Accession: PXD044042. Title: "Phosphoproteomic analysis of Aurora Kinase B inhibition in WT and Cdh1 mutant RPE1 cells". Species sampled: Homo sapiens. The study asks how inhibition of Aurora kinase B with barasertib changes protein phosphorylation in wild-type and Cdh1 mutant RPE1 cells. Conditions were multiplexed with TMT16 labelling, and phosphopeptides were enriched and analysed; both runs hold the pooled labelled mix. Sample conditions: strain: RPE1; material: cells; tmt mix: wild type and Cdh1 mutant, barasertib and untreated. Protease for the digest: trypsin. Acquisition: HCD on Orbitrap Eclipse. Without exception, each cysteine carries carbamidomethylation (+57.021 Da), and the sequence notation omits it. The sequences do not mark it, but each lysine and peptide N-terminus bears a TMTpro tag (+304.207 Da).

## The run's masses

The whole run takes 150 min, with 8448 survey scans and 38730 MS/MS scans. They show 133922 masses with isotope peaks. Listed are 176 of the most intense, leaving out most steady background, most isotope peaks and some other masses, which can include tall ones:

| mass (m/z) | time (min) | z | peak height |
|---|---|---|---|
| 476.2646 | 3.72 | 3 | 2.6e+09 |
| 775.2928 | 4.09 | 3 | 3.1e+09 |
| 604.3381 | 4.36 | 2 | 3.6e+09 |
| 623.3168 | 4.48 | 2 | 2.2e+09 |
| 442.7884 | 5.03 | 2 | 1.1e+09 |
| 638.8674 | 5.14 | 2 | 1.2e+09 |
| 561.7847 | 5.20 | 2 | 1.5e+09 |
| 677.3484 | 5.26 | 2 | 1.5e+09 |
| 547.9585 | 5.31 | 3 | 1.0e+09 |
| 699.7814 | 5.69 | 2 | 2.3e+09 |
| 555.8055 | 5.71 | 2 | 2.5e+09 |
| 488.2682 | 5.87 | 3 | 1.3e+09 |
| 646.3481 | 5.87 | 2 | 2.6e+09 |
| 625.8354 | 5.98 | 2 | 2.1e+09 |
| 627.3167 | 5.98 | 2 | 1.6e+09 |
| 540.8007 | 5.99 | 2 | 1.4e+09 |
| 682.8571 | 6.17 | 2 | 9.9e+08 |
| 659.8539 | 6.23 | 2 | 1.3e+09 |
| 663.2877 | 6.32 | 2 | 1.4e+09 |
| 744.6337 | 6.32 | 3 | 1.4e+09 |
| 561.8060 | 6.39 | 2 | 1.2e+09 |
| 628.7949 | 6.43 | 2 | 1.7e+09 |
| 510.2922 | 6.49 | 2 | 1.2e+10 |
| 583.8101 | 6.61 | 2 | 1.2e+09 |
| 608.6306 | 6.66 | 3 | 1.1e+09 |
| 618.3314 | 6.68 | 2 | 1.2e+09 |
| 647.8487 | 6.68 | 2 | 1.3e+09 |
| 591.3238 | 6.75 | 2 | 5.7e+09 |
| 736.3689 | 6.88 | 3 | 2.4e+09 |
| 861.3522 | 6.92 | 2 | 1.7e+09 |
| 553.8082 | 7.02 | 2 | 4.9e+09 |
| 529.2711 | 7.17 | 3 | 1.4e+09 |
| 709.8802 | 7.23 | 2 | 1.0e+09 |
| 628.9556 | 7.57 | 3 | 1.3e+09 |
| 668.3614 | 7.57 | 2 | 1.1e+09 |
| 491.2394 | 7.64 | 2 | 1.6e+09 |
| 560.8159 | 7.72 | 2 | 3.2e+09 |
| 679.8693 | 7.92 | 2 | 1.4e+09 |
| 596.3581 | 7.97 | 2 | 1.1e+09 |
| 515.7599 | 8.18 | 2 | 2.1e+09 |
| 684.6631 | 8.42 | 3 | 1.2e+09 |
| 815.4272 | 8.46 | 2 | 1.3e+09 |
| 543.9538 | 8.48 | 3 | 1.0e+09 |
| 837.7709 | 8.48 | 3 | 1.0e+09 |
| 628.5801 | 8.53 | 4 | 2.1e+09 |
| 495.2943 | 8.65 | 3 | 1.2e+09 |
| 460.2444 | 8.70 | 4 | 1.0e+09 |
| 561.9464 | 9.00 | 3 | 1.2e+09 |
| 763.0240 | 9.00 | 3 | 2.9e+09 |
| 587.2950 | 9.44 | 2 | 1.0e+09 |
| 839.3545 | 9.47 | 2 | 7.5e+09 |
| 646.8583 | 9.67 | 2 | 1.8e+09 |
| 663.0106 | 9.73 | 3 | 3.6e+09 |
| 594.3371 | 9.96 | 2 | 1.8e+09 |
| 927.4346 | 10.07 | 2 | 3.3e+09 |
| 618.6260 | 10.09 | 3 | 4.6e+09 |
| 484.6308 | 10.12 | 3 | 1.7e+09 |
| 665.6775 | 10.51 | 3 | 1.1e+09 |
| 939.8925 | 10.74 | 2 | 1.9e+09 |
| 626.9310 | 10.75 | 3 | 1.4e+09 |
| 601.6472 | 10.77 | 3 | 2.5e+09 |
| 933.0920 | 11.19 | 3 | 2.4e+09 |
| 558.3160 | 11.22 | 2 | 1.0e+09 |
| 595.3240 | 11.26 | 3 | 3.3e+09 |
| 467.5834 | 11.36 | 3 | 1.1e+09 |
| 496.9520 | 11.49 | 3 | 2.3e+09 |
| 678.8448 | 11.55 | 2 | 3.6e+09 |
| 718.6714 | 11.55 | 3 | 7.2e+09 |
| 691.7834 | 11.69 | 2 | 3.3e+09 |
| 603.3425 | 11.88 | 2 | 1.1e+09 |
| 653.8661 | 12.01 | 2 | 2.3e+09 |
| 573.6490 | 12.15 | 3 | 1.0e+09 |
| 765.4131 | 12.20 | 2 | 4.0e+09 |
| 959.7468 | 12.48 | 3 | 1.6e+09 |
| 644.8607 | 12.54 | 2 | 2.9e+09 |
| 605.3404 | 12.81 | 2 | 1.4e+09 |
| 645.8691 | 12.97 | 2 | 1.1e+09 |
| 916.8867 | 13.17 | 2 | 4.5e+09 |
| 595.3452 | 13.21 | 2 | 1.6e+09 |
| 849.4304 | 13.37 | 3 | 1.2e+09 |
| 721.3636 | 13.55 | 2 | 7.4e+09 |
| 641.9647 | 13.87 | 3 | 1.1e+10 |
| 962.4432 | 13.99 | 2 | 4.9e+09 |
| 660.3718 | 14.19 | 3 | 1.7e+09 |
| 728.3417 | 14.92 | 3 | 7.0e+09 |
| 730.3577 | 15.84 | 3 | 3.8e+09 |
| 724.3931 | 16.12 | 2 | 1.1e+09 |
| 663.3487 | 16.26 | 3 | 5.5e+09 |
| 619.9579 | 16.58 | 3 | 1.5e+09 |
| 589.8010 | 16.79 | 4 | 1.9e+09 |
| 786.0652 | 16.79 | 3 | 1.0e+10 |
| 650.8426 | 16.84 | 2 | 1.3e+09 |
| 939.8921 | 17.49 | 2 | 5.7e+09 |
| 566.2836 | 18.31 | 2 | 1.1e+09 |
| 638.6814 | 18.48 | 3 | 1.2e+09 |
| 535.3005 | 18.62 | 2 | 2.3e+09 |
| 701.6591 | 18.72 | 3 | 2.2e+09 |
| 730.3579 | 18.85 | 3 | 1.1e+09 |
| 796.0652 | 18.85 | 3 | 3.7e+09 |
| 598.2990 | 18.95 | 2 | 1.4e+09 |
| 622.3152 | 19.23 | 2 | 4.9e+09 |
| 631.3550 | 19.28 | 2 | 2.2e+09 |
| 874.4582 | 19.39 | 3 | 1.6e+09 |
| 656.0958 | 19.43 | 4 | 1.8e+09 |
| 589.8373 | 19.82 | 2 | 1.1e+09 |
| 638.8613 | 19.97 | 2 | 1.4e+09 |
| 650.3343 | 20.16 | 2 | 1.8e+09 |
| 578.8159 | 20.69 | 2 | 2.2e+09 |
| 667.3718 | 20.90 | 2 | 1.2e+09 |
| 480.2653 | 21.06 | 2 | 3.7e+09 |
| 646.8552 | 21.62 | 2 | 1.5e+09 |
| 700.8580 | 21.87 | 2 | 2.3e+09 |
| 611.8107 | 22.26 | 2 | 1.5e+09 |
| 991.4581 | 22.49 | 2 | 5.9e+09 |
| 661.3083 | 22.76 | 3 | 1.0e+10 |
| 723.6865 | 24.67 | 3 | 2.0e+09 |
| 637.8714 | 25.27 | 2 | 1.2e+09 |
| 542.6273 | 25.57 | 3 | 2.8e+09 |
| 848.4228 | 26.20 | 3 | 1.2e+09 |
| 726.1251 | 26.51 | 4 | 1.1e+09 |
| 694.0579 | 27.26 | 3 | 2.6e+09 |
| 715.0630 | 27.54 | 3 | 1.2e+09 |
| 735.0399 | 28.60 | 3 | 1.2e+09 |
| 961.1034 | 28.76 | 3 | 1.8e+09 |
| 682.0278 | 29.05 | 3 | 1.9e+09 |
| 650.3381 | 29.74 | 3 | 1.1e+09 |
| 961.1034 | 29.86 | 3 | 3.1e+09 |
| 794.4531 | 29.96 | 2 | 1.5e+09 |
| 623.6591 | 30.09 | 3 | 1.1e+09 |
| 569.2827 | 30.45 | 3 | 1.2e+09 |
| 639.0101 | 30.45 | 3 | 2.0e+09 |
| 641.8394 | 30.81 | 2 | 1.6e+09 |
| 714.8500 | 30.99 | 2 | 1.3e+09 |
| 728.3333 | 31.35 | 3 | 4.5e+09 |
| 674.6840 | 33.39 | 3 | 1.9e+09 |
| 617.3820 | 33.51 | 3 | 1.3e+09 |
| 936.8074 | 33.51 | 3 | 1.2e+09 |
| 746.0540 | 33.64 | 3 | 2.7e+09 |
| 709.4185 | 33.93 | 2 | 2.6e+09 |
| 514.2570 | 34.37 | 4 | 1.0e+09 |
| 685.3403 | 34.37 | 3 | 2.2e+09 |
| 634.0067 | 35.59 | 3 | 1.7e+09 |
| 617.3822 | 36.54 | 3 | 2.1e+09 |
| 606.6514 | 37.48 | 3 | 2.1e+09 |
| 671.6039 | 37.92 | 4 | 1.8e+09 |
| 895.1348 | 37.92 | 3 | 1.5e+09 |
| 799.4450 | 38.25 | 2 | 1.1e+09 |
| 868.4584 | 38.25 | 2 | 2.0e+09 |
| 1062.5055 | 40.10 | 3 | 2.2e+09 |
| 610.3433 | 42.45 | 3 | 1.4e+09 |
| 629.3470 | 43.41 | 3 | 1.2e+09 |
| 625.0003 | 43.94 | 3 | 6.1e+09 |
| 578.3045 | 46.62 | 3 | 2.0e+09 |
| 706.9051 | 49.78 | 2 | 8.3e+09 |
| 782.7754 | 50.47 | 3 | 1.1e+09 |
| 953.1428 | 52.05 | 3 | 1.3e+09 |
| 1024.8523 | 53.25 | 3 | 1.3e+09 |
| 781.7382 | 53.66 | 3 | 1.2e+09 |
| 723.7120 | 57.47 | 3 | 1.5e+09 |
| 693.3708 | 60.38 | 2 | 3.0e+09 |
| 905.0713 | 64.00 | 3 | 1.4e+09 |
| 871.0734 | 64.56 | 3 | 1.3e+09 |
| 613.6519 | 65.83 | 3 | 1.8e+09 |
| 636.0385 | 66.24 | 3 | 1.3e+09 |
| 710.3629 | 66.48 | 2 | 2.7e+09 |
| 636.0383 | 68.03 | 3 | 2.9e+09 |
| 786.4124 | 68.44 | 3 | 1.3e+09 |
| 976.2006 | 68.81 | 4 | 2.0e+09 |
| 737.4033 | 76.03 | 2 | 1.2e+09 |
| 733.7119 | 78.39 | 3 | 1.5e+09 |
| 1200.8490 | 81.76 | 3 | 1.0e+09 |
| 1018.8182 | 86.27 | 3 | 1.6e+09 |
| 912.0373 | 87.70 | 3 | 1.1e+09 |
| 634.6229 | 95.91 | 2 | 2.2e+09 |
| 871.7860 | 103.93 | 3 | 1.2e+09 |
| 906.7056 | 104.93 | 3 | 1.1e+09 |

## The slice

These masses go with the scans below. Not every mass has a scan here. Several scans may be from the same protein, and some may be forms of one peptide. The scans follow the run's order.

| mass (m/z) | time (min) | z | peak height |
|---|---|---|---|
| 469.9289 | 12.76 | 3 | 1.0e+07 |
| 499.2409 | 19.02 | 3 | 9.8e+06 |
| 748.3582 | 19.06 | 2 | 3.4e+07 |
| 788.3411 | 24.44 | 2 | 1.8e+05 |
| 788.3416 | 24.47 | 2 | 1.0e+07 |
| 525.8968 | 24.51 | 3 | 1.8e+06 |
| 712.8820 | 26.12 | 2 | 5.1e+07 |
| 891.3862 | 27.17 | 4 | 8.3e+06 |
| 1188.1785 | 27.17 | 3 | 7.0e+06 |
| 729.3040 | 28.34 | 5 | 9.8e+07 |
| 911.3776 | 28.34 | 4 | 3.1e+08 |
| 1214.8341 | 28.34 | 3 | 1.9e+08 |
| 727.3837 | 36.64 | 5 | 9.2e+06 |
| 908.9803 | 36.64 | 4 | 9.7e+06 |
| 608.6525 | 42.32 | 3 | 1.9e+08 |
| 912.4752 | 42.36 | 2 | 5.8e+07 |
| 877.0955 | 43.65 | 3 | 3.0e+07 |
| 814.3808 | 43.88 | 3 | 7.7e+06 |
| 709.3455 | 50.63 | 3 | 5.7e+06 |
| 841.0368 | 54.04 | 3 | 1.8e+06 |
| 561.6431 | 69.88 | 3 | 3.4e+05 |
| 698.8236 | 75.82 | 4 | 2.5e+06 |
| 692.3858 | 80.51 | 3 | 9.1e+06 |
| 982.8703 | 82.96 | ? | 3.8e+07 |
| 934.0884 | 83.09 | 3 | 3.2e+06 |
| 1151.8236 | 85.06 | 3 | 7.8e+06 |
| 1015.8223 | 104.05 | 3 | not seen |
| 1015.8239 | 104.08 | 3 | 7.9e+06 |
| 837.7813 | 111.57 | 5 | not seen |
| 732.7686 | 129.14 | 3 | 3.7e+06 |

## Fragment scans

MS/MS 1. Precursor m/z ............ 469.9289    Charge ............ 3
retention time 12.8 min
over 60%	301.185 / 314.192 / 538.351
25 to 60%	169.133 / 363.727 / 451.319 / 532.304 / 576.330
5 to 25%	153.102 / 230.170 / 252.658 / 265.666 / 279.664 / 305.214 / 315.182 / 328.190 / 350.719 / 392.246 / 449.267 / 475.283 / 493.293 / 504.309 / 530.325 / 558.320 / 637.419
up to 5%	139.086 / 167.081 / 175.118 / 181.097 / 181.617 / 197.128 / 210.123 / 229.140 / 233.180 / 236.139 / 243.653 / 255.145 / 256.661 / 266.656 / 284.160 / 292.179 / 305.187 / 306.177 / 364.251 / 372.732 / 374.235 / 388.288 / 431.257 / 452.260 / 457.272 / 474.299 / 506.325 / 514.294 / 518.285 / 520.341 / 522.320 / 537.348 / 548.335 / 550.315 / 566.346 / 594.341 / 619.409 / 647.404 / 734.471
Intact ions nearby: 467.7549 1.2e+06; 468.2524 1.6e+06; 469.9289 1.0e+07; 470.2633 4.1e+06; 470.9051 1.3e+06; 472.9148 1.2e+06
Hits:
1) STT(ph)PVSK (prob. 0.98)
Source protein: Transducin-like enhancer protein 4 (TLE4, Q04727) (or a close relative)
What each peak is:
* 451.319 = y1
* 538.351 = y2
* 637.419 = y3
* 734.471 = y4
* 392.246 = b1
* 493.293 = b2
* 520.341 = y2-H2O
* 619.409 = y3-H2O
* 475.283 = b2-H2O
* 576.330 = b3-H3PO4
* 364.251 = a1
* 284.160 = internal PVS
* 305.214 = whole tag

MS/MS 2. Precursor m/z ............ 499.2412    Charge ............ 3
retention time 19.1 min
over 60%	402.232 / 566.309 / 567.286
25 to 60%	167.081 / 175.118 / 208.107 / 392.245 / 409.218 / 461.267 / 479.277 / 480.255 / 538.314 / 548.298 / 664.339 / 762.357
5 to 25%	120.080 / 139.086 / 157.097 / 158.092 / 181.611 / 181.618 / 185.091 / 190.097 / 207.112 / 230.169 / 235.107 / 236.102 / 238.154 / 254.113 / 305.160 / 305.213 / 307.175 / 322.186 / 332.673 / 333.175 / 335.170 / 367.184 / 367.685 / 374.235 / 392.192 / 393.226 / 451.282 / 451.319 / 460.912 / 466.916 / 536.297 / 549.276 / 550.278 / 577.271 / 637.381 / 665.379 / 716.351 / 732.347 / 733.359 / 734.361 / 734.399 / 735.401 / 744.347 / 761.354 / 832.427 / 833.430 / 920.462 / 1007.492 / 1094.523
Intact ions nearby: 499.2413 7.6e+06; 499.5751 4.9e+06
Hits:
1) SSSVS(ph)PSASFR (prob. 0.99)
Source protein: Transducin-like enhancer protein 4 (TLE4, Q04727)
What each peak is:
* 175.118 = y1
* 322.186 = y2
* 409.218 = y3
* 480.255 = y4
* 567.286 = y5
* 664.339 = y6
* 332.673 = y6++
* 392.245 = b1
* 479.277 = b2
* 566.309 = b3
* 665.379 = b4
* 158.092 = y1-NH3
* 305.160 = y2-NH3
* 392.192 = y3-NH3
* 549.276 = y5-H2O
* 733.359 = y7-H3PO4
* 367.184 = y7-H3PO4++
* 832.427 = y8-H3PO4
* 461.267 = b2-H2O
* 548.298 = b3-H2O
* 734.399 = b5-H3PO4
* 451.282 = a2
* 538.314 = a3
* 637.381 = a4
* 157.097 = internal PS-CO
* 167.081 = internal PS-H2O
* 185.091 = internal PS
* 207.112 = internal SF-CO
* 235.107 = internal SF
* 120.080 = imm(F)
* 305.213 = whole tag

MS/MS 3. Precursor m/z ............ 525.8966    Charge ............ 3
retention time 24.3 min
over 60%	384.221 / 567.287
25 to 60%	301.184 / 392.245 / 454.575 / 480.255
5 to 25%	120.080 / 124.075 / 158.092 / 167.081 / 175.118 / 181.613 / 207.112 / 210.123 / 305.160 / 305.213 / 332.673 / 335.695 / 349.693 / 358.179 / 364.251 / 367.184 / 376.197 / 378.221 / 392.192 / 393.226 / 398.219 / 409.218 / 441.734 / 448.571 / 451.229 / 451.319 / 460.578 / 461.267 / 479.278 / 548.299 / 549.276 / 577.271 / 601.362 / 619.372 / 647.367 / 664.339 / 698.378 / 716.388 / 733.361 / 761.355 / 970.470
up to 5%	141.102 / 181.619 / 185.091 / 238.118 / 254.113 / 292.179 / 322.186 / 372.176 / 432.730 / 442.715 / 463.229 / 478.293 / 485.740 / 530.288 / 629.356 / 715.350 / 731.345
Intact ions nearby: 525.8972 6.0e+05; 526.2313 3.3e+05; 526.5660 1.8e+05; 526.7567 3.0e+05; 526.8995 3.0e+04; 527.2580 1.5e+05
Compared with scan 2, this peptide measures about 79.97 Da heavier. Recurring here: scan 2's b2, y1, y2, y3, y4, y5, y6 and y6++.
Hits:
1) SSS(ph)VS(ph)PSASFR (prob. 0.95)
2) SS(ph)SVS(ph)PSASFR (prob. 0.05)
Source protein: Transducin-like enhancer protein 4 (TLE4, Q04727)
What each peak is (best match):
* 175.118 = y1
* 322.186 = y2
* 409.218 = y3
* 480.255 = y4
* 567.287 = y5
* 664.339 = y6
* 332.673 = y6++
* 392.245 = b1
* 479.278 = b2
* 158.092 = y1-NH3
* 305.160 = y2-NH3
* 392.192 = y3-NH3
* 463.229 = y4-NH3
* 549.276 = y5-H2O
* 733.361 = y7-H3PO4
* 367.184 = y7-H3PO4++
* 461.267 = b2-H2O
* 548.299 = b3-H3PO4
* 647.367 = b4-H3PO4
* 364.251 = a1
* 167.081 = internal PS-H2O
* 185.091 = internal PS
* 120.080 = imm(F)
* 305.213 = whole tag

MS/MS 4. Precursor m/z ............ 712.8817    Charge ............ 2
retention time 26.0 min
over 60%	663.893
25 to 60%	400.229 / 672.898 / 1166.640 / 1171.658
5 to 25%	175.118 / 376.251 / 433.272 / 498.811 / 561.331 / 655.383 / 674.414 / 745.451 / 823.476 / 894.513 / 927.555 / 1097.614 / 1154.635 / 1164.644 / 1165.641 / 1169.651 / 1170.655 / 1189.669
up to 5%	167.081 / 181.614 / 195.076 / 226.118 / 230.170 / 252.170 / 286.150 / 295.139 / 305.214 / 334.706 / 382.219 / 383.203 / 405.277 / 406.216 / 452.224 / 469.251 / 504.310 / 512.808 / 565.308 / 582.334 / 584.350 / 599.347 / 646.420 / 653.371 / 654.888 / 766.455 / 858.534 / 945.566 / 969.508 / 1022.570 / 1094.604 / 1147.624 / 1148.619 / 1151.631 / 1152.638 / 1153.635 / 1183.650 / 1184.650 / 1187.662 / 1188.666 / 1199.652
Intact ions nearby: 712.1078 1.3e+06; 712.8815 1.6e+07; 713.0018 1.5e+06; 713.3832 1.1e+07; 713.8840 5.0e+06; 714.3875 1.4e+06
Hits: unknown

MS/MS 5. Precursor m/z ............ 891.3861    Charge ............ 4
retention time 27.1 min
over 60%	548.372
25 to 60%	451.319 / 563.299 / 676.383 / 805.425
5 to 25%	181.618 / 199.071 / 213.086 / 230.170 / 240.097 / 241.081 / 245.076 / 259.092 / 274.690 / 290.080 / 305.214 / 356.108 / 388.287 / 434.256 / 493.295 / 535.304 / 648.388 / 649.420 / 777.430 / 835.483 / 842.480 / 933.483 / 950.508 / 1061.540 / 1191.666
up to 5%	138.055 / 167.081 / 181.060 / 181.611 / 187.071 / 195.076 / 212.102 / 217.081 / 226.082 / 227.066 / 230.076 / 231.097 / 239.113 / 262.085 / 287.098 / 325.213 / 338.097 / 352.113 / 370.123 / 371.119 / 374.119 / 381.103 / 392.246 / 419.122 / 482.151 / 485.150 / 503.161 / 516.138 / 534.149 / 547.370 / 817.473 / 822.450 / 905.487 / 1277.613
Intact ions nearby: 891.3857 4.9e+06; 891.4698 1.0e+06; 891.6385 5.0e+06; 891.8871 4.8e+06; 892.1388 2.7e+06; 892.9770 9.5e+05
Hits:
1) EELEQQTDGDCEEDEEEENDGETPK (prob. 0.99)
Source protein: Translocation protein SEC62 (SEC62, Q99442)
What each peak is:
* 451.319 = y1
* 548.372 = y2
* 274.690 = y2++
* 649.420 = y3
* 325.213 = y3++
* 835.483 = y5
* 950.508 = y6
* 434.256 = b1
* 563.299 = b2
* 676.383 = b3
* 805.425 = b4
* 933.483 = b5
* 1061.540 = b6
* 1277.613 = b8
* 817.473 = y5-H2O
* 535.304 = a2
* 648.388 = a3
* 777.430 = a4
* 905.487 = a5
* 187.071 = internal GE
* 199.071 = internal TD-H2O
* 213.086 = internal ET-H2O
* 217.081 = internal TD
* 227.066 = internal ED-H2O
* 230.076 = internal ND
* 231.097 = internal ET
* 241.081 = internal EE-H2O
* 245.076 = internal ED
* 259.092 = internal EE
* 262.085 = internal CE-CO
* 287.098 = internal NDG
* 290.080 = internal CE
* 356.108 = internal EED-H2O
* 374.119 = internal EED
* 419.122 = internal CEE
* 503.161 = internal EEDE
* 534.149 = internal DCEE
* 305.214 = whole tag

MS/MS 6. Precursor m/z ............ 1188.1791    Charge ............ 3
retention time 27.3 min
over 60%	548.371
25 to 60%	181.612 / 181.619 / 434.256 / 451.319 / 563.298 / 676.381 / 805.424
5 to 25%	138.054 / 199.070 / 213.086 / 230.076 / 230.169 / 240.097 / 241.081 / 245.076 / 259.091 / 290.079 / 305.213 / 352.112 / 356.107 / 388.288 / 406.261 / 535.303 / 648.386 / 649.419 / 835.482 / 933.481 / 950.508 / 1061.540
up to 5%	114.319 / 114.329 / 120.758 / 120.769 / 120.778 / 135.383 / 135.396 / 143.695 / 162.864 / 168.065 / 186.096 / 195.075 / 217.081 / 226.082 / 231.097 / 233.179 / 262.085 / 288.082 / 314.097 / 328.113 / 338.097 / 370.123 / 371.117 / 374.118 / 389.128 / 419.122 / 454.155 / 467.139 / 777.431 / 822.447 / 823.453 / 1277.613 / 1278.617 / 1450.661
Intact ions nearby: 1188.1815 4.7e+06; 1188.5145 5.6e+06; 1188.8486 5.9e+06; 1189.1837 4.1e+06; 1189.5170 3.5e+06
The same neutral mass as scan 5, at another charge and at about the same time. Recurring here: scan 5's b5, b6, b8, y1, y2, y3, y5 and y6.
Hits:
1) EELEQQTDGDCEEDEEEENDGETPK (prob. 0.99)
Source protein: Translocation protein SEC62 (SEC62, Q99442)
What each peak is:
* 451.319 = y1
* 548.371 = y2
* 649.419 = y3
* 835.482 = y5
* 950.508 = y6
* 434.256 = b1
* 563.298 = b2
* 676.381 = b3
* 805.424 = b4
* 933.481 = b5
* 1061.540 = b6
* 1277.613 = b8
* 406.261 = a1
* 535.303 = a2
* 648.386 = a3
* 777.431 = a4
* 199.070 = internal TD-H2O
* 213.086 = internal ET-H2O
* 217.081 = internal TD
* 230.076 = internal ND
* 231.097 = internal ET
* 241.081 = internal EE-H2O
* 245.076 = internal ED
* 259.091 = internal EE
* 262.085 = internal CE-CO
* 288.082 = internal DGD
* 290.079 = internal CE
* 356.107 = internal EED-H2O
* 374.118 = internal EED
* 389.128 = internal TDGD
* 419.122 = internal CEE
* 305.213 = whole tag
* 1278.617 = b8 isotope

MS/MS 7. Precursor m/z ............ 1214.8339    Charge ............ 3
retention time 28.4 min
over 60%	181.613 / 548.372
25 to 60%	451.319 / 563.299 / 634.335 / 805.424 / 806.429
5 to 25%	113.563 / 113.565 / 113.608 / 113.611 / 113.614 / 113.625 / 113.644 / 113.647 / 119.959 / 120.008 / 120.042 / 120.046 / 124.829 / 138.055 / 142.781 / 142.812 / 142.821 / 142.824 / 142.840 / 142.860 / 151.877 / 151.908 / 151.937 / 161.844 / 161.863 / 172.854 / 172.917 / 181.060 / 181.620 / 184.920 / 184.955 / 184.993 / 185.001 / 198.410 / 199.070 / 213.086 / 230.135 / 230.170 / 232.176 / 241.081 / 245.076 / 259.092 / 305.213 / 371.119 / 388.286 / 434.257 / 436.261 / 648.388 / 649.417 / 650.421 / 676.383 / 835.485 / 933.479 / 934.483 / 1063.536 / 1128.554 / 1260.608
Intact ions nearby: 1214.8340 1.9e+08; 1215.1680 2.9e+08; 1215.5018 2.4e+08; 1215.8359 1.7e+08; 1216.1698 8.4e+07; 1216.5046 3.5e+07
Against scan 6, the neutral mass is about 79.96 Da heavier. Shared peaks include scan 6's b2, b3, b4, b5, y1, y2, y3 and y5.
Hits:
1) EELEQQT(ph)DGDCEEDEEEENDGETPK (prob. 0.90)
Source protein: Translocation protein SEC62 (SEC62, Q99442)
What each peak is:
* 451.319 = y1
* 548.372 = y2
* 649.417 = y3
* 835.485 = y5
* 434.257 = b1
* 563.299 = b2
* 676.383 = b3
* 805.424 = b4
* 933.479 = b5
* 648.388 = a3
* 305.213 = whole tag

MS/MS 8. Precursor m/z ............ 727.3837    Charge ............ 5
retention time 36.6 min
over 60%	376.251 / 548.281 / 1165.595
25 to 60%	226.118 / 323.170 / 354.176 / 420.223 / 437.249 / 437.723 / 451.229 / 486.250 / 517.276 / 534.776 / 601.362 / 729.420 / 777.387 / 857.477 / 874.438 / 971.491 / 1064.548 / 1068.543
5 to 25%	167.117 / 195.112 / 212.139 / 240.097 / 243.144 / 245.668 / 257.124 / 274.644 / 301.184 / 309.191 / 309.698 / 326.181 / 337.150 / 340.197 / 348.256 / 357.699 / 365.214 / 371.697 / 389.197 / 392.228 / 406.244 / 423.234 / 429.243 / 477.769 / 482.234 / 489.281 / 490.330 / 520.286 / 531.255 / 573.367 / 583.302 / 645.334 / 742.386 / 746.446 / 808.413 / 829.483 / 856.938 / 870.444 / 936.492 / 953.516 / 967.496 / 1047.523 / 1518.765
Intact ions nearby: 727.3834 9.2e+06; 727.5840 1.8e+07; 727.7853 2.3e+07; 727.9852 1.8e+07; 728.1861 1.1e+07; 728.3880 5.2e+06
Hits:
1) APQQQPPPQQPPPPQPPPQQPPPPPSYSPAR (prob. 0.90)
Source protein: Heterogeneous nuclear ribonucleoprotein U-like protein 1 (HNRNPUL1, Q9BUJ2)
What each peak is:
* 777.387 = y7
* 389.197 = y7++
* 874.438 = y8
* 437.723 = y8++
* 971.491 = y9
* 486.250 = y9++
* 1068.543 = y10
* 534.776 = y10++
* 1165.595 = y11
* 583.302 = y11++
* 1518.765 = y14
* 808.413 = y15++
* 856.938 = y16++
* 376.251 = b1
* 601.362 = b3
* 729.420 = b4
* 857.477 = b5
* 326.181 = y3-NH3
* 348.256 = a1
* 573.367 = a3
* 829.483 = a5
* 167.117 = internal PP-CO
* 195.112 = internal PP
* 226.118 = internal PQ
* 257.124 = internal QQ
* 323.170 = internal QPP
* 354.176 = internal PQQ
* 420.223 = internal QPPP
* 451.229 = internal QQPP
* 482.234 = internal PQQQ
* 517.276 = internal PPPPQ
* 548.281 = internal PPPQQ
* 645.334 = internal PPPQQP

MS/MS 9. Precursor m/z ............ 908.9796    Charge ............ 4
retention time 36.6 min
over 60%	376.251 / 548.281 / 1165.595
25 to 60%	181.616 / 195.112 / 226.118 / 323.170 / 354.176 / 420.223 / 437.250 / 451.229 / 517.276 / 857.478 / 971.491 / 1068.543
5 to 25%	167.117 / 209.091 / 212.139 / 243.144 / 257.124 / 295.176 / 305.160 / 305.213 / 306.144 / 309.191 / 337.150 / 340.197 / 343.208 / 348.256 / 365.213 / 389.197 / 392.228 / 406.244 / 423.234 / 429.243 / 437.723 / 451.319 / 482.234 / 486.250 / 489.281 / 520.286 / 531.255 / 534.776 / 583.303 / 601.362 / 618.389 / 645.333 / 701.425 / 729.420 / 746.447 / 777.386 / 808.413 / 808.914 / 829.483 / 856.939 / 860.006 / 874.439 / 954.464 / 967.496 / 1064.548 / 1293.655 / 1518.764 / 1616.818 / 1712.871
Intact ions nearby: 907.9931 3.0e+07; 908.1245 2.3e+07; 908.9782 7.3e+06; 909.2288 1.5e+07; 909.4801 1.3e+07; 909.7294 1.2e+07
The same neutral mass as scan 8, in a different charge state and at about the same time. Recurring here: scan 8's y9++, y10, y10++, y11, y11++, y14, y15++ and y16++.
Hits:
1) APQQQPPPQQPPPPQPPPQQPPPPPSYSPAR (prob. 0.90)
Source protein: Heterogeneous nuclear ribonucleoprotein U-like protein 1 (HNRNPUL1, Q9BUJ2)
What each peak is:
* 343.208 = y3
* 777.386 = y7
* 389.197 = y7++
* 874.439 = y8
* 437.723 = y8++
* 971.491 = y9
* 486.250 = y9++
* 1068.543 = y10
* 534.776 = y10++
* 1165.595 = y11
* 583.303 = y11++
* 1293.655 = y12
* 1518.764 = y14
* 808.413 = y15++
* 1712.871 = y16
* 856.939 = y16++
* 376.251 = b1
* 601.362 = b3
* 729.420 = b4
* 857.478 = b5
* 954.464 = y9-NH3
* 348.256 = a1
* 701.425 = a4
* 829.483 = a5
* 167.117 = internal PP-CO
* 195.112 = internal PP
* 226.118 = internal PQ
* 257.124 = internal QQ
* 323.170 = internal QPP
* 354.176 = internal PQQ
* 420.223 = internal QPPP
* 451.229 = internal QQPP
* 482.234 = internal PQQQ
* 517.276 = internal PPPPQ
* 548.281 = internal PPPQQ
* 645.333 = internal PPPQQP
* 305.213 = whole tag
* 808.914 = y15++ isotope

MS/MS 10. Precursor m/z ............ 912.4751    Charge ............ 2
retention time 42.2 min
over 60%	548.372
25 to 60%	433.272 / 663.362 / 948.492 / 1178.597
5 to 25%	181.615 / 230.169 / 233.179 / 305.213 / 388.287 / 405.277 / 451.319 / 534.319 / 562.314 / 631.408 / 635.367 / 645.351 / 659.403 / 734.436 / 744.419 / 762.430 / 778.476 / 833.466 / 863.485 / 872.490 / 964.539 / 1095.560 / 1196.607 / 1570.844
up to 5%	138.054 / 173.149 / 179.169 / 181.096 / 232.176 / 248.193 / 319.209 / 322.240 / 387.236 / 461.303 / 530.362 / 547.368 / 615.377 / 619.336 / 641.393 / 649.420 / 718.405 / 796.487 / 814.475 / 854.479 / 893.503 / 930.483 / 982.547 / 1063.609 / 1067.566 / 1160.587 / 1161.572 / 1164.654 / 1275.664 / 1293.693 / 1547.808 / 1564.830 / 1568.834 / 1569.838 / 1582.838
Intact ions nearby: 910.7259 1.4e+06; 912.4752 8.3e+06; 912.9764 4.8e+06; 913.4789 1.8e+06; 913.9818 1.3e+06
Hits:
1) QETVADFT(ph)PK (prob. 0.99)
Source protein: Pre-mRNA-processing factor 40 homolog A (PRPF40A, O75400)
What each peak is:
* 451.319 = y1
* 548.372 = y2
* 433.272 = b1
* 562.314 = b2
* 663.362 = b3
* 762.430 = b4
* 833.466 = b5
* 948.492 = b6
* 1095.560 = b7
* 530.362 = y2-H2O
* 631.408 = y3-H3PO4
* 778.476 = y4-H3PO4
* 893.503 = y5-H3PO4
* 964.539 = y6-H3PO4
* 1063.609 = y7-H3PO4
* 1164.654 = y8-H3PO4
* 1293.693 = y9-H3PO4
* 645.351 = b3-H2O
* 744.419 = b4-H2O
* 930.483 = b6-H2O
* 1178.597 = b8-H3PO4
* 405.277 = a1
* 534.319 = a2
* 635.367 = a3
* 734.436 = a4
* 1067.566 = a7
* 863.485 = prec-H3PO4++
* 305.213 = whole tag

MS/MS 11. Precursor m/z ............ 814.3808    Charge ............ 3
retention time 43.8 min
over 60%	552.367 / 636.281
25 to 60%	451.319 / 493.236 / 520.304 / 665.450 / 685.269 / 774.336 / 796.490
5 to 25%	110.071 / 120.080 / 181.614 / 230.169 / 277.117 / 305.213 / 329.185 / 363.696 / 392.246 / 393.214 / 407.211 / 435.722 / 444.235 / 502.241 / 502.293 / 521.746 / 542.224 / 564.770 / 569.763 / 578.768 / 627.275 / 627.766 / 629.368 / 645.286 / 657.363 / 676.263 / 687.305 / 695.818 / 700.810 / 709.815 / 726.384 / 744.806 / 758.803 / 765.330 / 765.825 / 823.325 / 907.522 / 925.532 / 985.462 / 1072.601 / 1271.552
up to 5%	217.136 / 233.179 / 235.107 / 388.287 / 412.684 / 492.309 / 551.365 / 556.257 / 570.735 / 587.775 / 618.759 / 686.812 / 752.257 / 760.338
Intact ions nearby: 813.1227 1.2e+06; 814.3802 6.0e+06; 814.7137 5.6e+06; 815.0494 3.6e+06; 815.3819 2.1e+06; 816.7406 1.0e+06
Hits:
1) SQHSS(ph)GN(deam)GNDFEMITK (prob. 0.90)
Source protein: Translocation protein SEC62 (SEC62, Q99442)
What each peak is:
* 451.319 = y1
* 552.367 = y2
* 665.450 = y3
* 796.490 = y4
* 925.532 = y5
* 1072.601 = y6
* 392.246 = b1
* 520.304 = b2
* 657.363 = b3
* 329.185 = b3++
* 542.224 = b7++
* 570.735 = b8++
* 685.269 = b10++
* 758.803 = b11++
* 823.325 = b12++
* 907.522 = y5-H2O
* 502.293 = b2-H2O
* 726.384 = b4-H2O
* 363.696 = b4-H2O++
* 407.211 = b5-H3PO4++
* 435.722 = b6-H3PO4++
* 985.462 = b7-H3PO4
* 493.236 = b7-H3PO4++
* 521.746 = b8-H3PO4++
* 578.768 = b9-H3PO4++
* 1271.552 = b10-H3PO4
* 636.281 = b10-H3PO4++
* 676.263 = b10-H2O++
* 709.815 = b11-H3PO4++
* 774.336 = b12-H3PO4++
* 492.309 = a2
* 629.368 = a3
* 277.117 = internal FE
* 110.071 = imm(H)
* 120.080 = imm(F)
* 305.213 = whole tag

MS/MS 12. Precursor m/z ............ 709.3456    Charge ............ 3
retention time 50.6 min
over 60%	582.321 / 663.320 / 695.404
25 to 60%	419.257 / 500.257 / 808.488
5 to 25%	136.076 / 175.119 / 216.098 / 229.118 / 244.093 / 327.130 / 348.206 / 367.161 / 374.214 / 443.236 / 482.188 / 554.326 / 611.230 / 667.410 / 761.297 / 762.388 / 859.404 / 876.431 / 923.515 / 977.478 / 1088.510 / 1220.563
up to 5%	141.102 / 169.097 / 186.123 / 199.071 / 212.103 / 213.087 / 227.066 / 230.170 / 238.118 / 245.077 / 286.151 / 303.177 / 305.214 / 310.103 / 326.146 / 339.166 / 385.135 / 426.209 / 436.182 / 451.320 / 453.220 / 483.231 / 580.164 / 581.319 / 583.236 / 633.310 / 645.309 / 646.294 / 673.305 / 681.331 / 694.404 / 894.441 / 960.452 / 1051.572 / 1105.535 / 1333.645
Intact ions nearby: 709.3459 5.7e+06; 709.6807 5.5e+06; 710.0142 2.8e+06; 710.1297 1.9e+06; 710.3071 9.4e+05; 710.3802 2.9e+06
Hits:
1) NYILDQTNVYGS(ph)AQR (prob. 0.99)
Source protein: Heterogeneous nuclear ribonucleoprotein U-like protein 1 (HNRNPUL1, Q9BUJ2)
What each peak is:
* 175.119 = y1
* 303.177 = y2
* 374.214 = y3
* 761.297 = y6
* 419.257 = b1
* 582.321 = b2
* 695.404 = b3
* 808.488 = b4
* 923.515 = b5
* 1051.572 = b6
* 286.151 = y2-NH3
* 443.236 = y4-H3PO4
* 500.257 = y5-H3PO4
* 663.320 = y6-H3PO4
* 762.388 = y7-H3PO4
* 876.431 = y8-H3PO4
* 977.478 = y9-H3PO4
* 1105.535 = y10-H3PO4
* 1220.563 = y11-H3PO4
* 1333.645 = y12-H3PO4
* 554.326 = a2
* 667.410 = a3
* 216.098 = internal TN
* 229.118 = internal LD
* 244.093 = internal DQ
* 136.076 = imm(Y)
* 305.214 = whole tag

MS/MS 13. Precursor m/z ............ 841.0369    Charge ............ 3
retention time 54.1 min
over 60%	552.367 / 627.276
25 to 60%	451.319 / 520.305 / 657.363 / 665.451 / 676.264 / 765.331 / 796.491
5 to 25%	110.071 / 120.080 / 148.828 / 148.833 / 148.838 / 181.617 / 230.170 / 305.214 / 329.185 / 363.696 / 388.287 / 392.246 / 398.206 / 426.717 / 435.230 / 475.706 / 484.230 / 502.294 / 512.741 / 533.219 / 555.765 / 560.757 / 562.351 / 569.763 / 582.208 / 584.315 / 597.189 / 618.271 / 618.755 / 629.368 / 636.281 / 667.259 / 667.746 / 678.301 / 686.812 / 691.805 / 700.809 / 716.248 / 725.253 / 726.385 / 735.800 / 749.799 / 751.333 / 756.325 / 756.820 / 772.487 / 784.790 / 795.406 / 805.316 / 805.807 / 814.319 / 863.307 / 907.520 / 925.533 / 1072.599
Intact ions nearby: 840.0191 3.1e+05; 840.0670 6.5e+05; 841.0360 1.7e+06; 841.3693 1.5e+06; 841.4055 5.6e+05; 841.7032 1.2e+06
Relative to scan 11, the neutral mass is about 79.97 Da heavier. The peaks in common include scan 11's b3, b3++, y1, y2, y3, y4, y5 and y6. Moved by the same mass, divided by the ion's charge: that scan's b7++ to 582.208, b10++ to 725.253, b12++ to 863.307.
Hits:
1) SQHS(ph)S(ph)GN(deam)GNDFEMITK (prob. 0.90)
Source protein: Translocation protein SEC62 (SEC62, Q99442)
What each peak is:
* 451.319 = y1
* 552.367 = y2
* 665.451 = y3
* 796.491 = y4
* 925.533 = y5
* 1072.599 = y6
* 392.246 = b1
* 520.305 = b2
* 657.363 = b3
* 329.185 = b3++
* 582.208 = b7++
* 667.746 = b9++
* 725.253 = b10++
* 863.307 = b12++
* 907.520 = y5-H2O
* 502.294 = b2-H2O
* 726.385 = b4-H3PO4
* 363.696 = b4-H3PO4++
* 475.706 = b6-H3PO4++
* 533.219 = b7-H3PO4++
* 618.755 = b9-H3PO4++
* 676.264 = b10-H3PO4++
* 716.248 = b10-H2O++
* 749.799 = b11-H3PO4++
* 814.319 = b12-H3PO4++
* 629.368 = a3
* 110.071 = imm(H)
* 120.080 = imm(F)
* 305.214 = whole tag

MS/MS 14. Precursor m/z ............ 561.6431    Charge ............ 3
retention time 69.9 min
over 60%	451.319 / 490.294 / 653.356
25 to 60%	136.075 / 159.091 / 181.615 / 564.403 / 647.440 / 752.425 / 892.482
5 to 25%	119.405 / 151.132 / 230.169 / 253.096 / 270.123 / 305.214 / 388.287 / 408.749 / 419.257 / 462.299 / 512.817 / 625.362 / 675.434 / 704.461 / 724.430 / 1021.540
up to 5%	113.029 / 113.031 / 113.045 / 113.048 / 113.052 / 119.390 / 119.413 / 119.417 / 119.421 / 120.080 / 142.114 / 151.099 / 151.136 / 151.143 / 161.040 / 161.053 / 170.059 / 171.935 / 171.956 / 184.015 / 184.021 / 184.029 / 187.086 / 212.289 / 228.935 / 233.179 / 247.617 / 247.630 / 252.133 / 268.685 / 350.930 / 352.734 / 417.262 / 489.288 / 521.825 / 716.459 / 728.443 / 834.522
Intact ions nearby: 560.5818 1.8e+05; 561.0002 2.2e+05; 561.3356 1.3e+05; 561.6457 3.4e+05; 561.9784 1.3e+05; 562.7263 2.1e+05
Hits:
1) NAYVWT(ph)LK (prob. 0.99)
Source protein: Actin-related protein 2/3 complex subunit 1B (ARPC1B, O15143)
What each peak is:
* 451.319 = y1
* 564.403 = y2
* 419.257 = b1
* 490.294 = b2
* 653.356 = b3
* 752.425 = b4
* 647.440 = y3-H3PO4
* 417.262 = y4-H3PO4++
* 1021.540 = b6-H3PO4
* 462.299 = a2
* 625.362 = a3
* 724.430 = a4
* 136.075 = imm(Y)
* 159.091 = imm(W)
* 305.214 = whole tag

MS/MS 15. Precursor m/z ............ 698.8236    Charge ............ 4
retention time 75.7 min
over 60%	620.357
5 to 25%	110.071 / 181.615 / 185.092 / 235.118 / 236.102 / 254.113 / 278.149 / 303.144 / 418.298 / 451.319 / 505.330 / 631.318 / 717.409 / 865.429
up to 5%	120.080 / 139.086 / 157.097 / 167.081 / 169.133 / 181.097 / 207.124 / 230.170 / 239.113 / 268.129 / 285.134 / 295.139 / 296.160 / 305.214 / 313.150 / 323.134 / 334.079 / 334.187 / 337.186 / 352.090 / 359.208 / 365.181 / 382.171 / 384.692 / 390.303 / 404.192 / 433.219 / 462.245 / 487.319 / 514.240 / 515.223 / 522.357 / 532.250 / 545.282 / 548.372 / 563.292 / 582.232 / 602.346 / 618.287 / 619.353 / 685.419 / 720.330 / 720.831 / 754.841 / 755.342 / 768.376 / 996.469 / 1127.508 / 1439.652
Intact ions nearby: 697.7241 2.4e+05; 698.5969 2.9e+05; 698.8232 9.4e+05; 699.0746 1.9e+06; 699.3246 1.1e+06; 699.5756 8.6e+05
Hits:
1) LSDPPTSPSS(ph)PSQMMPHVQTHF (prob. 0.80)
2) LSDPPTS(ph)PSSPSQMMPHVQTHF (prob. 0.15)
Source protein: Myotubularin (MTM1, Q13496)
What each peak is (best match):
* 303.144 = y2
* 404.192 = y3
* 532.250 = y4
* 631.318 = y5
* 768.376 = y6
* 384.692 = y6++
* 865.429 = y7
* 433.219 = y7++
* 996.469 = y8
* 1127.508 = y9
* 1439.652 = y12
* 720.330 = y12++
* 418.298 = b1
* 505.330 = b2
* 620.357 = b3
* 717.409 = b4
* 285.134 = y2-H2O
* 514.240 = y4-H2O
* 515.223 = y4-NH3
* 754.841 = y13-H3PO4++
* 487.319 = b2-H2O
* 602.346 = b3-H2O
* 390.303 = a1
* 157.097 = internal SP-CO
* 167.081 = internal SP-H2O
* 185.092 = internal SP
* 207.124 = internal PH-CO
* 235.118 = internal PH
* 239.113 = internal TH
* 278.149 = internal PPT-H2O
* 295.139 = internal PSQ-H2O
* 296.160 = internal PPT
* 313.150 = internal PSQ
* 334.079 = internal PSS(ph)-H2O
* 334.187 = internal PHV
* 352.090 = internal PSS(ph)
* 462.245 = internal PHVQ
* 563.292 = internal PHVQT
* 110.071 = imm(H)
* 120.080 = imm(F)
* 305.214 = whole tag
* 720.831 = y12++ isotope
* 755.342 = y13-H3PO4++ isotope

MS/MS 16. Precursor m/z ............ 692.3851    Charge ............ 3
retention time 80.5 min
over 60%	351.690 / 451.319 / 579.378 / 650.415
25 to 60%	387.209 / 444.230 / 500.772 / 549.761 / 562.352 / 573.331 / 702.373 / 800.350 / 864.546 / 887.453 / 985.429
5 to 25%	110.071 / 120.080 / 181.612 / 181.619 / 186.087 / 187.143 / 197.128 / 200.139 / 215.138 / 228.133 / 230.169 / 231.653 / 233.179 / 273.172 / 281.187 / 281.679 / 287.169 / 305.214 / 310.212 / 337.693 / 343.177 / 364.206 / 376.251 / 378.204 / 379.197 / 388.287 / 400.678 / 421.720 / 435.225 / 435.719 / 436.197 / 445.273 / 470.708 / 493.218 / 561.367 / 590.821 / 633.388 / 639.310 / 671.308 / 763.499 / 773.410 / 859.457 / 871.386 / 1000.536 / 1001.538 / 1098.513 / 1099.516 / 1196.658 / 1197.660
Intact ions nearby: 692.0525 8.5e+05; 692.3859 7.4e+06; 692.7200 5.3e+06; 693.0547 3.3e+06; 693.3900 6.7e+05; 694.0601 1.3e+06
Hits:
1) AS(ph)QEANLLTLAQK (prob. 0.99)
Source protein: Mitotic deacetylase-associated SANT domain protein (MIDEAS, Q6PJG2)
What each peak is:
* 451.319 = y1
* 579.378 = y2
* 650.415 = y3
* 763.499 = y4
* 864.546 = y5
* 376.251 = b1
* 671.308 = b3
* 800.350 = b4
* 871.386 = b5
* 985.429 = b6
* 1098.513 = b7
* 561.367 = y2-H2O
* 562.352 = y2-NH3
* 281.679 = y2-NH3++
* 633.388 = y3-NH3
* 445.273 = b2-H3PO4
* 573.331 = b3-H3PO4
* 702.373 = b4-H3PO4
* 773.410 = b5-H3PO4
* 887.453 = b6-H3PO4
* 1000.536 = b7-H3PO4
* 186.087 = internal AN
* 187.143 = internal LT-CO
* 197.128 = internal LT-H2O
* 200.139 = internal NL-CO
* 215.138 = internal LT
* 228.133 = internal NL
* 305.214 = whole tag
* 1001.538 = b7-H3PO4 isotope
* 1099.516 = b7 isotope

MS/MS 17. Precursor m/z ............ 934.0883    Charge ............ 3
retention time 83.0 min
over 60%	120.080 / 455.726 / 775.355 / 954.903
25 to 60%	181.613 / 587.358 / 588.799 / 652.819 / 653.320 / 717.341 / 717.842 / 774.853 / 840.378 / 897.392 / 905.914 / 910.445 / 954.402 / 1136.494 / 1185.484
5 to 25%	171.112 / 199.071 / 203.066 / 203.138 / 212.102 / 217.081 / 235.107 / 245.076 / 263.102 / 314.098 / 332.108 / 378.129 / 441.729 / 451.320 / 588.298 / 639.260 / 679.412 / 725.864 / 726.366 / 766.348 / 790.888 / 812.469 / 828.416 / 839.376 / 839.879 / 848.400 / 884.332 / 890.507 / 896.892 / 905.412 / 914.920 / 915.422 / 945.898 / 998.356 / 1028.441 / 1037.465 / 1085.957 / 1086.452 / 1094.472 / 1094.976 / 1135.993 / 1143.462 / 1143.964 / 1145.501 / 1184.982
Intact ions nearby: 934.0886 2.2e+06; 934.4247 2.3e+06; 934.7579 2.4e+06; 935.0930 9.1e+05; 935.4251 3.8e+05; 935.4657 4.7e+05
Hits:
1) GRS(ph)PQPPAEEDEDDFDDTLVAI (prob. 0.90)
Source protein: Heterogeneous nuclear ribonucleoprotein U-like protein 1 (HNRNPUL1, Q9BUJ2)
What each peak is:
* 203.138 = y2
* 910.445 = b5
* 455.726 = b5++
* 588.298 = b8++
* 652.819 = b9++
* 717.341 = b10++
* 774.853 = b11++
* 839.376 = b12++
* 896.892 = b13++
* 954.402 = b14++
* 587.358 = b3-H3PO4
* 812.469 = b5-H3PO4
* 725.864 = b11-H3PO4++
* 766.348 = b11-NH3++
* 905.412 = b14-H3PO4++
* 1184.982 = b18-NH3++
* 314.098 = internal DDT-H2O
* 332.108 = internal DDT
* 378.129 = internal DDF
* 639.260 = internal PPAEED
* 120.080 = imm(F)
* 588.799 = b8++ isotope
* 653.320 = b9++ isotope
* 717.842 = b10++ isotope
* 839.879 = b12++ isotope
* 840.378 = b12++ 2nd isotope
* 897.392 = b13++ isotope
* 1185.484 = b18-NH3++ isotope

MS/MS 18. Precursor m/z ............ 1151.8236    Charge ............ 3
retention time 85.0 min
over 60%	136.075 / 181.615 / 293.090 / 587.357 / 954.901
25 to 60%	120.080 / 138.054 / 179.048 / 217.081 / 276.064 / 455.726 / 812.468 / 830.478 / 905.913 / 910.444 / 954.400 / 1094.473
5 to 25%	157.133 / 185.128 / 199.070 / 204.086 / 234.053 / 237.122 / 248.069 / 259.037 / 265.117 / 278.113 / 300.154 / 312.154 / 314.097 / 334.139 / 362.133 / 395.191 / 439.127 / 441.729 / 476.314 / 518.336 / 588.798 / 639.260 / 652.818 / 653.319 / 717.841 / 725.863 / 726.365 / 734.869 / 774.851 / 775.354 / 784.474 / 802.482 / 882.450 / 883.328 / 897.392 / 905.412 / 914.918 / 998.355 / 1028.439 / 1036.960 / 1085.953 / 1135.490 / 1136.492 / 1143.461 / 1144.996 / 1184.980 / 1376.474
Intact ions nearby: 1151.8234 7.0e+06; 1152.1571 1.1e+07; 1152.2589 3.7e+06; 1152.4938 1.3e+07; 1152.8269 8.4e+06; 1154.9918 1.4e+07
Compared with scan 17, the neutral mass is about 653.21 Da heavier. The peaks in common include scan 17's b5, b5++, b9++, b11++ and b14++.
Hits:
1) GRS(ph)PQPPAEEDEDDFDDTLVAIDTYNC (prob. 0.90)
Source protein: Heterogeneous nuclear ribonucleoprotein U-like protein 1 (HNRNPUL1, Q9BUJ2)
What each peak is:
* 179.048 = y1
* 293.090 = y2
* 518.336 = b2
* 910.444 = b5
* 455.726 = b5++
* 652.818 = b9++
* 774.851 = b11++
* 954.400 = b14++
* 276.064 = y2-NH3
* 439.127 = y3-NH3
* 587.357 = b3-H3PO4
* 812.468 = b5-H3PO4
* 725.863 = b11-H3PO4++
* 905.412 = b14-H3PO4++
* 1184.980 = b18-NH3++
* 882.450 = a5
* 157.133 = internal AI-CO
* 185.128 = internal AI
* 199.070 = internal DT-H2O
* 217.081 = internal DT
* 237.122 = internal TY-CO
* 265.117 = internal TY
* 278.113 = internal YN
* 300.154 = internal AID
* 395.191 = internal PPAE
* 639.260 = internal PPAEED
* 120.080 = imm(F)
* 136.075 = imm(Y)
* 653.319 = b9++ isotope
* 726.365 = b11-H3PO4++ isotope
* 775.354 = b11++ isotope
* 905.913 = b14-H3PO4++ isotope
* 954.901 = b14++ isotope

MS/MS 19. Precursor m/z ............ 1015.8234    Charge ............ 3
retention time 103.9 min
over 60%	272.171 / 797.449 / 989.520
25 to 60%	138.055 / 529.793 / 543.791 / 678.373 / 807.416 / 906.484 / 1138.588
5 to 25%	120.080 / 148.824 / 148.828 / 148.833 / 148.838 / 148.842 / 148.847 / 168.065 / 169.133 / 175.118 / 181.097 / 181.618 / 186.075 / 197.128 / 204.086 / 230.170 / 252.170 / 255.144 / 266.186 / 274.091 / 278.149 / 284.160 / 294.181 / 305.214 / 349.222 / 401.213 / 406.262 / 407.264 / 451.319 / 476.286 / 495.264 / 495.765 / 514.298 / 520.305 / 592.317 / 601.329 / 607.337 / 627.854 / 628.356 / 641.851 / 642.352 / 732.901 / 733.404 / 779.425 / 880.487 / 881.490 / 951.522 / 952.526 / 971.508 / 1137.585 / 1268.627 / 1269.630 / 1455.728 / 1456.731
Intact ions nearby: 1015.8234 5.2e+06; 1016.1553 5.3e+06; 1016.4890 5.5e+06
Hits:
1) TNSAEVT(ph)PPVLSVMGEAT(ph)PVSIEPR (prob. 0.99)
Source protein: Mitotic deacetylase-associated SANT domain protein (MIDEAS, Q6PJG2)
What each peak is:
* 175.118 = y1
* 272.171 = y2
* 401.213 = y3
* 514.298 = y4
* 601.329 = y5
* 797.449 = y7
* 406.262 = b1
* 520.305 = b2
* 607.337 = b3
* 678.373 = b4
* 807.416 = b5
* 906.484 = b6
* 255.144 = y2-NH3
* 880.487 = y8-H3PO4
* 951.522 = y9-H3PO4
* 1137.585 = y11-H3PO4
* 1268.627 = y12-H3PO4
* 989.520 = b7-H3PO4
* 779.425 = a5
* 169.133 = internal PV-CO
* 197.128 = internal PV
* 284.160 = internal PVS
* 294.181 = internal PPV
* 407.264 = internal PPVL
* 305.214 = whole tag
* 881.490 = y8-H3PO4 isotope
* 952.526 = y9-H3PO4 isotope
* 1269.630 = y12-H3PO4 isotope

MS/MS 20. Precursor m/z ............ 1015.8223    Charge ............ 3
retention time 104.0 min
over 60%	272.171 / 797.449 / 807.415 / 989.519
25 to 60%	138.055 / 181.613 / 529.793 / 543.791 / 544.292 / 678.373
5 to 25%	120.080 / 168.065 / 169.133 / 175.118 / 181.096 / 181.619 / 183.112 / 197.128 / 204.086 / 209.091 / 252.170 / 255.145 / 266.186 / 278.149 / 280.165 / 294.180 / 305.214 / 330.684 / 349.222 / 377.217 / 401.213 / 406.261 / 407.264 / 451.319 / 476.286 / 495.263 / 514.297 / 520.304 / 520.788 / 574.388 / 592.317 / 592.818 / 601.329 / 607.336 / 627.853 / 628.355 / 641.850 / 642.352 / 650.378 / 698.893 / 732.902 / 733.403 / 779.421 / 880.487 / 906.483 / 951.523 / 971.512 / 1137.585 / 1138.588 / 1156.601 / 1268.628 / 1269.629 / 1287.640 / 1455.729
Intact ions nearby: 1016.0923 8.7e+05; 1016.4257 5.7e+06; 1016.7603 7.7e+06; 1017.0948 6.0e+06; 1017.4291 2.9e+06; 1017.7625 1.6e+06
Same precursor as scan 19 and at about the same time. Shared peaks include that scan's b5, b6, y1, y2, y3, y4, y5 and y7.
Hits:
1) TNSAEVT(ph)PPVLSVMGEAT(ph)PVSIEPR (prob. 0.99)
Source protein: Mitotic deacetylase-associated SANT domain protein (MIDEAS, Q6PJG2)
What each peak is:
* 175.118 = y1
* 272.171 = y2
* 401.213 = y3
* 514.297 = y4
* 601.329 = y5
* 797.449 = y7
* 406.261 = b1
* 520.304 = b2
* 607.336 = b3
* 678.373 = b4
* 807.415 = b5
* 906.483 = b6
* 255.145 = y2-NH3
* 880.487 = y8-H3PO4
* 951.523 = y9-H3PO4
* 1137.585 = y11-H3PO4
* 1268.628 = y12-H3PO4
* 989.519 = b7-H3PO4
* 650.378 = a4
* 779.421 = a5
* 169.133 = internal PV-CO
* 197.128 = internal PV
* 294.180 = internal PPV
* 407.264 = internal PPVL
* 305.214 = whole tag
* 1138.588 = y11-H3PO4 isotope
* 1269.629 = y12-H3PO4 isotope

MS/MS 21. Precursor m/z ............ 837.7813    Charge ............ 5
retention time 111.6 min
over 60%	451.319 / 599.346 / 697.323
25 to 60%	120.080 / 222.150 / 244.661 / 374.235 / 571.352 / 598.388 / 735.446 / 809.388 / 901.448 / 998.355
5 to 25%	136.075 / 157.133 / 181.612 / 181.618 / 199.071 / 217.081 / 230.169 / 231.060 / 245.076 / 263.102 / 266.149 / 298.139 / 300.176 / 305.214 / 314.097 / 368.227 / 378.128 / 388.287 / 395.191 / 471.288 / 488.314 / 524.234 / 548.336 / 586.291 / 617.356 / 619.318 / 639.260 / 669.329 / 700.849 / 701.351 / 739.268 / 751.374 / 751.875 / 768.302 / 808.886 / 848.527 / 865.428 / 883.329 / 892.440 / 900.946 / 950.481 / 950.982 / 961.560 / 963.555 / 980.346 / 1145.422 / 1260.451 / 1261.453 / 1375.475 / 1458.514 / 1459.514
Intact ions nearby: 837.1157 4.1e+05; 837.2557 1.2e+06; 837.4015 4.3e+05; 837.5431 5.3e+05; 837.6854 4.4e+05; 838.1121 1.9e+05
Hits:
1) S(ph)PQPPAEEDEDDFDDTLVAIDTYNCDLHFK (prob. 0.90)
Source protein: Heterogeneous nuclear ribonucleoprotein U-like protein 1 (HNRNPUL1, Q9BUJ2)
What each peak is:
* 451.319 = y1
* 598.388 = y2
* 735.446 = y3
* 368.227 = y3++
* 848.527 = y4
* 963.555 = y5
* 619.318 = y7++
* 700.849 = y8++
* 751.374 = y9++
* 808.886 = y10++
* 865.428 = y11++
* 900.946 = y12++
* 950.481 = y13++
* 697.323 = b3
* 892.440 = y12-NH3++
* 471.288 = b2-H3PO4
* 599.346 = b3-H3PO4
* 669.329 = a3
* 199.071 = internal DT-H2O
* 217.081 = internal DT
* 231.060 = internal DD
* 245.076 = internal ED
* 263.102 = internal DF
* 266.149 = internal PPA
* 298.139 = internal PAE
* 378.128 = internal DDF
* 395.191 = internal PPAE
* 524.234 = internal PPAEE
* 639.260 = internal PPAEED
* 120.080 = imm(F)
* 136.075 = imm(Y)
* 305.214 = whole tag
* 701.351 = y8++ isotope
* 751.875 = y9++ isotope
* 809.388 = y10++ isotope
* 901.448 = y12++ isotope
* 950.982 = y13++ isotope

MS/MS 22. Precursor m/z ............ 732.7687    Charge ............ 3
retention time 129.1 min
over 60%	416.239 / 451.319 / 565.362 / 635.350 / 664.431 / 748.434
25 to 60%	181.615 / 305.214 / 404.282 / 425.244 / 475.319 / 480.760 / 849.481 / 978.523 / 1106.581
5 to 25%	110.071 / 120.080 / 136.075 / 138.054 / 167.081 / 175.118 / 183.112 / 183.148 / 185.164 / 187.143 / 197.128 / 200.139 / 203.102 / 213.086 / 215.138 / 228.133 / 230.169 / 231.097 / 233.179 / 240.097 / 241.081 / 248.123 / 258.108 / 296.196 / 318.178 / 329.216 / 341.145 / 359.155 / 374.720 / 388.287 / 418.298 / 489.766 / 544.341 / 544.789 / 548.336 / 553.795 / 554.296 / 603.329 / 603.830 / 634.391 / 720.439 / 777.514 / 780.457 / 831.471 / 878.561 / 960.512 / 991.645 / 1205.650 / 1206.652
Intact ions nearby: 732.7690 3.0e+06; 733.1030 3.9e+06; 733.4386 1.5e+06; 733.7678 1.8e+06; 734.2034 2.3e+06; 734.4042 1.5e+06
Hits:
1) VACITEQVLTLVNK (prob. 0.99)
Source protein: Dolichyl-diphosphooligosaccharide--protein glycosyltransferase subunit 1 (RPN1, P04843)
What each peak is:
* 451.319 = y1
* 565.362 = y2
* 664.431 = y3
* 777.514 = y4
* 878.561 = y5
* 991.645 = y6
* 404.282 = b1
* 475.319 = b2
* 635.350 = b3
* 748.434 = b4
* 849.481 = b5
* 978.523 = b6
* 1106.581 = b7
* 1205.650 = b8
* 548.336 = y2-NH3
* 831.471 = b5-H2O
* 960.512 = b6-H2O
* 720.439 = a4
* 187.143 = internal IT-CO
* 197.128 = internal IT-H2O
* 200.139 = internal QV-CO
* 203.102 = internal TE-CO
* 213.086 = internal TE-H2O
* 215.138 = internal IT
* 228.133 = internal QV
* 231.097 = internal TE
* 240.097 = internal EQ-H2O
* 258.108 = internal EQ
* 341.145 = internal TEQ-H2O
* 359.155 = internal TEQ
* 305.214 = whole tag
* 1206.652 = b8 isotope

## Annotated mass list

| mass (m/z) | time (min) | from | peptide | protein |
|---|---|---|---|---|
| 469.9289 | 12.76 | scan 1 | STT(ph)PVSK | TLE4 (or a close relative) |
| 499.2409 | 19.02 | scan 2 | SSSVS(ph)PSASFR | TLE4 |
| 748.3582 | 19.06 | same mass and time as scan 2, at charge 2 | SSSVS(ph)PSASFR | TLE4 |
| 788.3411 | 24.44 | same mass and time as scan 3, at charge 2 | SSS(ph)VS(ph)PSASFR (site uncertain) | TLE4 |
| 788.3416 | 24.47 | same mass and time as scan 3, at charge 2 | SSS(ph)VS(ph)PSASFR (site uncertain) | TLE4 |
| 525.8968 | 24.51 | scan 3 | SSS(ph)VS(ph)PSASFR (site uncertain) | TLE4 |
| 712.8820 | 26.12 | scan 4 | not assigned | - |
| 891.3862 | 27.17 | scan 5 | EELEQQTDGDCEEDEEEENDGETPK | SEC62 |
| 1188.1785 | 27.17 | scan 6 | EELEQQTDGDCEEDEEEENDGETPK | SEC62 |
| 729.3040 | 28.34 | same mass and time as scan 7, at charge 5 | EELEQQT(ph)DGDCEEDEEEENDGETPK | SEC62 |
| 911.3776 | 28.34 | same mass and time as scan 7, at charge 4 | EELEQQT(ph)DGDCEEDEEEENDGETPK | SEC62 |
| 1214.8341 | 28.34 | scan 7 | EELEQQT(ph)DGDCEEDEEEENDGETPK | SEC62 |
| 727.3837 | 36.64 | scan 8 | APQQQPPPQQPPPPQPPPQQPPPPPSYSPAR | HNRNPUL1 |
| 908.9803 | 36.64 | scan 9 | APQQQPPPQQPPPPQPPPQQPPPPPSYSPAR | HNRNPUL1 |
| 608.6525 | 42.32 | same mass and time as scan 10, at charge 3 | QETVADFT(ph)PK | PRPF40A |
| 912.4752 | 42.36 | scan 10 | QETVADFT(ph)PK | PRPF40A |
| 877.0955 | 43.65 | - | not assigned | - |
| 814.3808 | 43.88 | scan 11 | SQHSS(ph)GN(deam)GNDFEMITK | SEC62 |
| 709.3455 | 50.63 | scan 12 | NYILDQTNVYGS(ph)AQR | HNRNPUL1 |
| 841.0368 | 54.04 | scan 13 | SQHS(ph)S(ph)GN(deam)GNDFEMITK | SEC62 |
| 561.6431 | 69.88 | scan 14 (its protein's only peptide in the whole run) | NAYVWT(ph)LK | ARPC1B (rests on one peptide) |
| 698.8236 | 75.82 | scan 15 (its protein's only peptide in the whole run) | LSDPPTSPSS(ph)PSQMMPHVQTHF (site uncertain) | MTM1 (rests on one peptide) |
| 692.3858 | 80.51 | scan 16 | AS(ph)QEANLLTLAQK | MIDEAS |
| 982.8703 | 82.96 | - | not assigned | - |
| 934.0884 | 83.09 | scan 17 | GRS(ph)PQPPAEEDEDDFDDTLVAI | HNRNPUL1 |
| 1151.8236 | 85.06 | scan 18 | GRS(ph)PQPPAEEDEDDFDDTLVAIDTYNC | HNRNPUL1 |
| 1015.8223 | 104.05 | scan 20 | TNSAEVT(ph)PPVLSVMGEAT(ph)PVSIEPR | MIDEAS |
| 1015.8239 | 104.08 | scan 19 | TNSAEVT(ph)PPVLSVMGEAT(ph)PVSIEPR | MIDEAS |
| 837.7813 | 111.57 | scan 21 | S(ph)PQPPAEEDEDDFDDTLVAIDTYNCDLHFK | HNRNPUL1 |
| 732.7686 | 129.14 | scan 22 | VACITEQVLTLVNK | RPN1 |

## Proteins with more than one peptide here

- Scans 1, 2 and 3: 2 peptides of Transducin-like enhancer protein 4 (TLE4, Q04727). These scans cover residues 204-214 and 316-322 of its 773 residues. 1 of the peptides could also come from a close relative.
- Scans 5, 6, 7, 11 and 13: 2 peptides of Translocation protein SEC62 (SEC62, Q99442). These scans cover residues 353-393 of its 399 residues.
- Scans 8, 9, 12, 17, 18 and 21: 5 peptides of Heterogeneous nuclear ribonucleoprotein U-like protein 1 (HNRNPUL1, Q9BUJ2). These scans cover residues 192-223, 501-515 and 691-721 of its 856 residues.
- Scans 16, 19 and 20: 2 peptides of Mitotic deacetylase-associated SANT domain protein (MIDEAS, Q6PJG2). These scans cover residues 460-472 and 698-722 of its 1045 residues.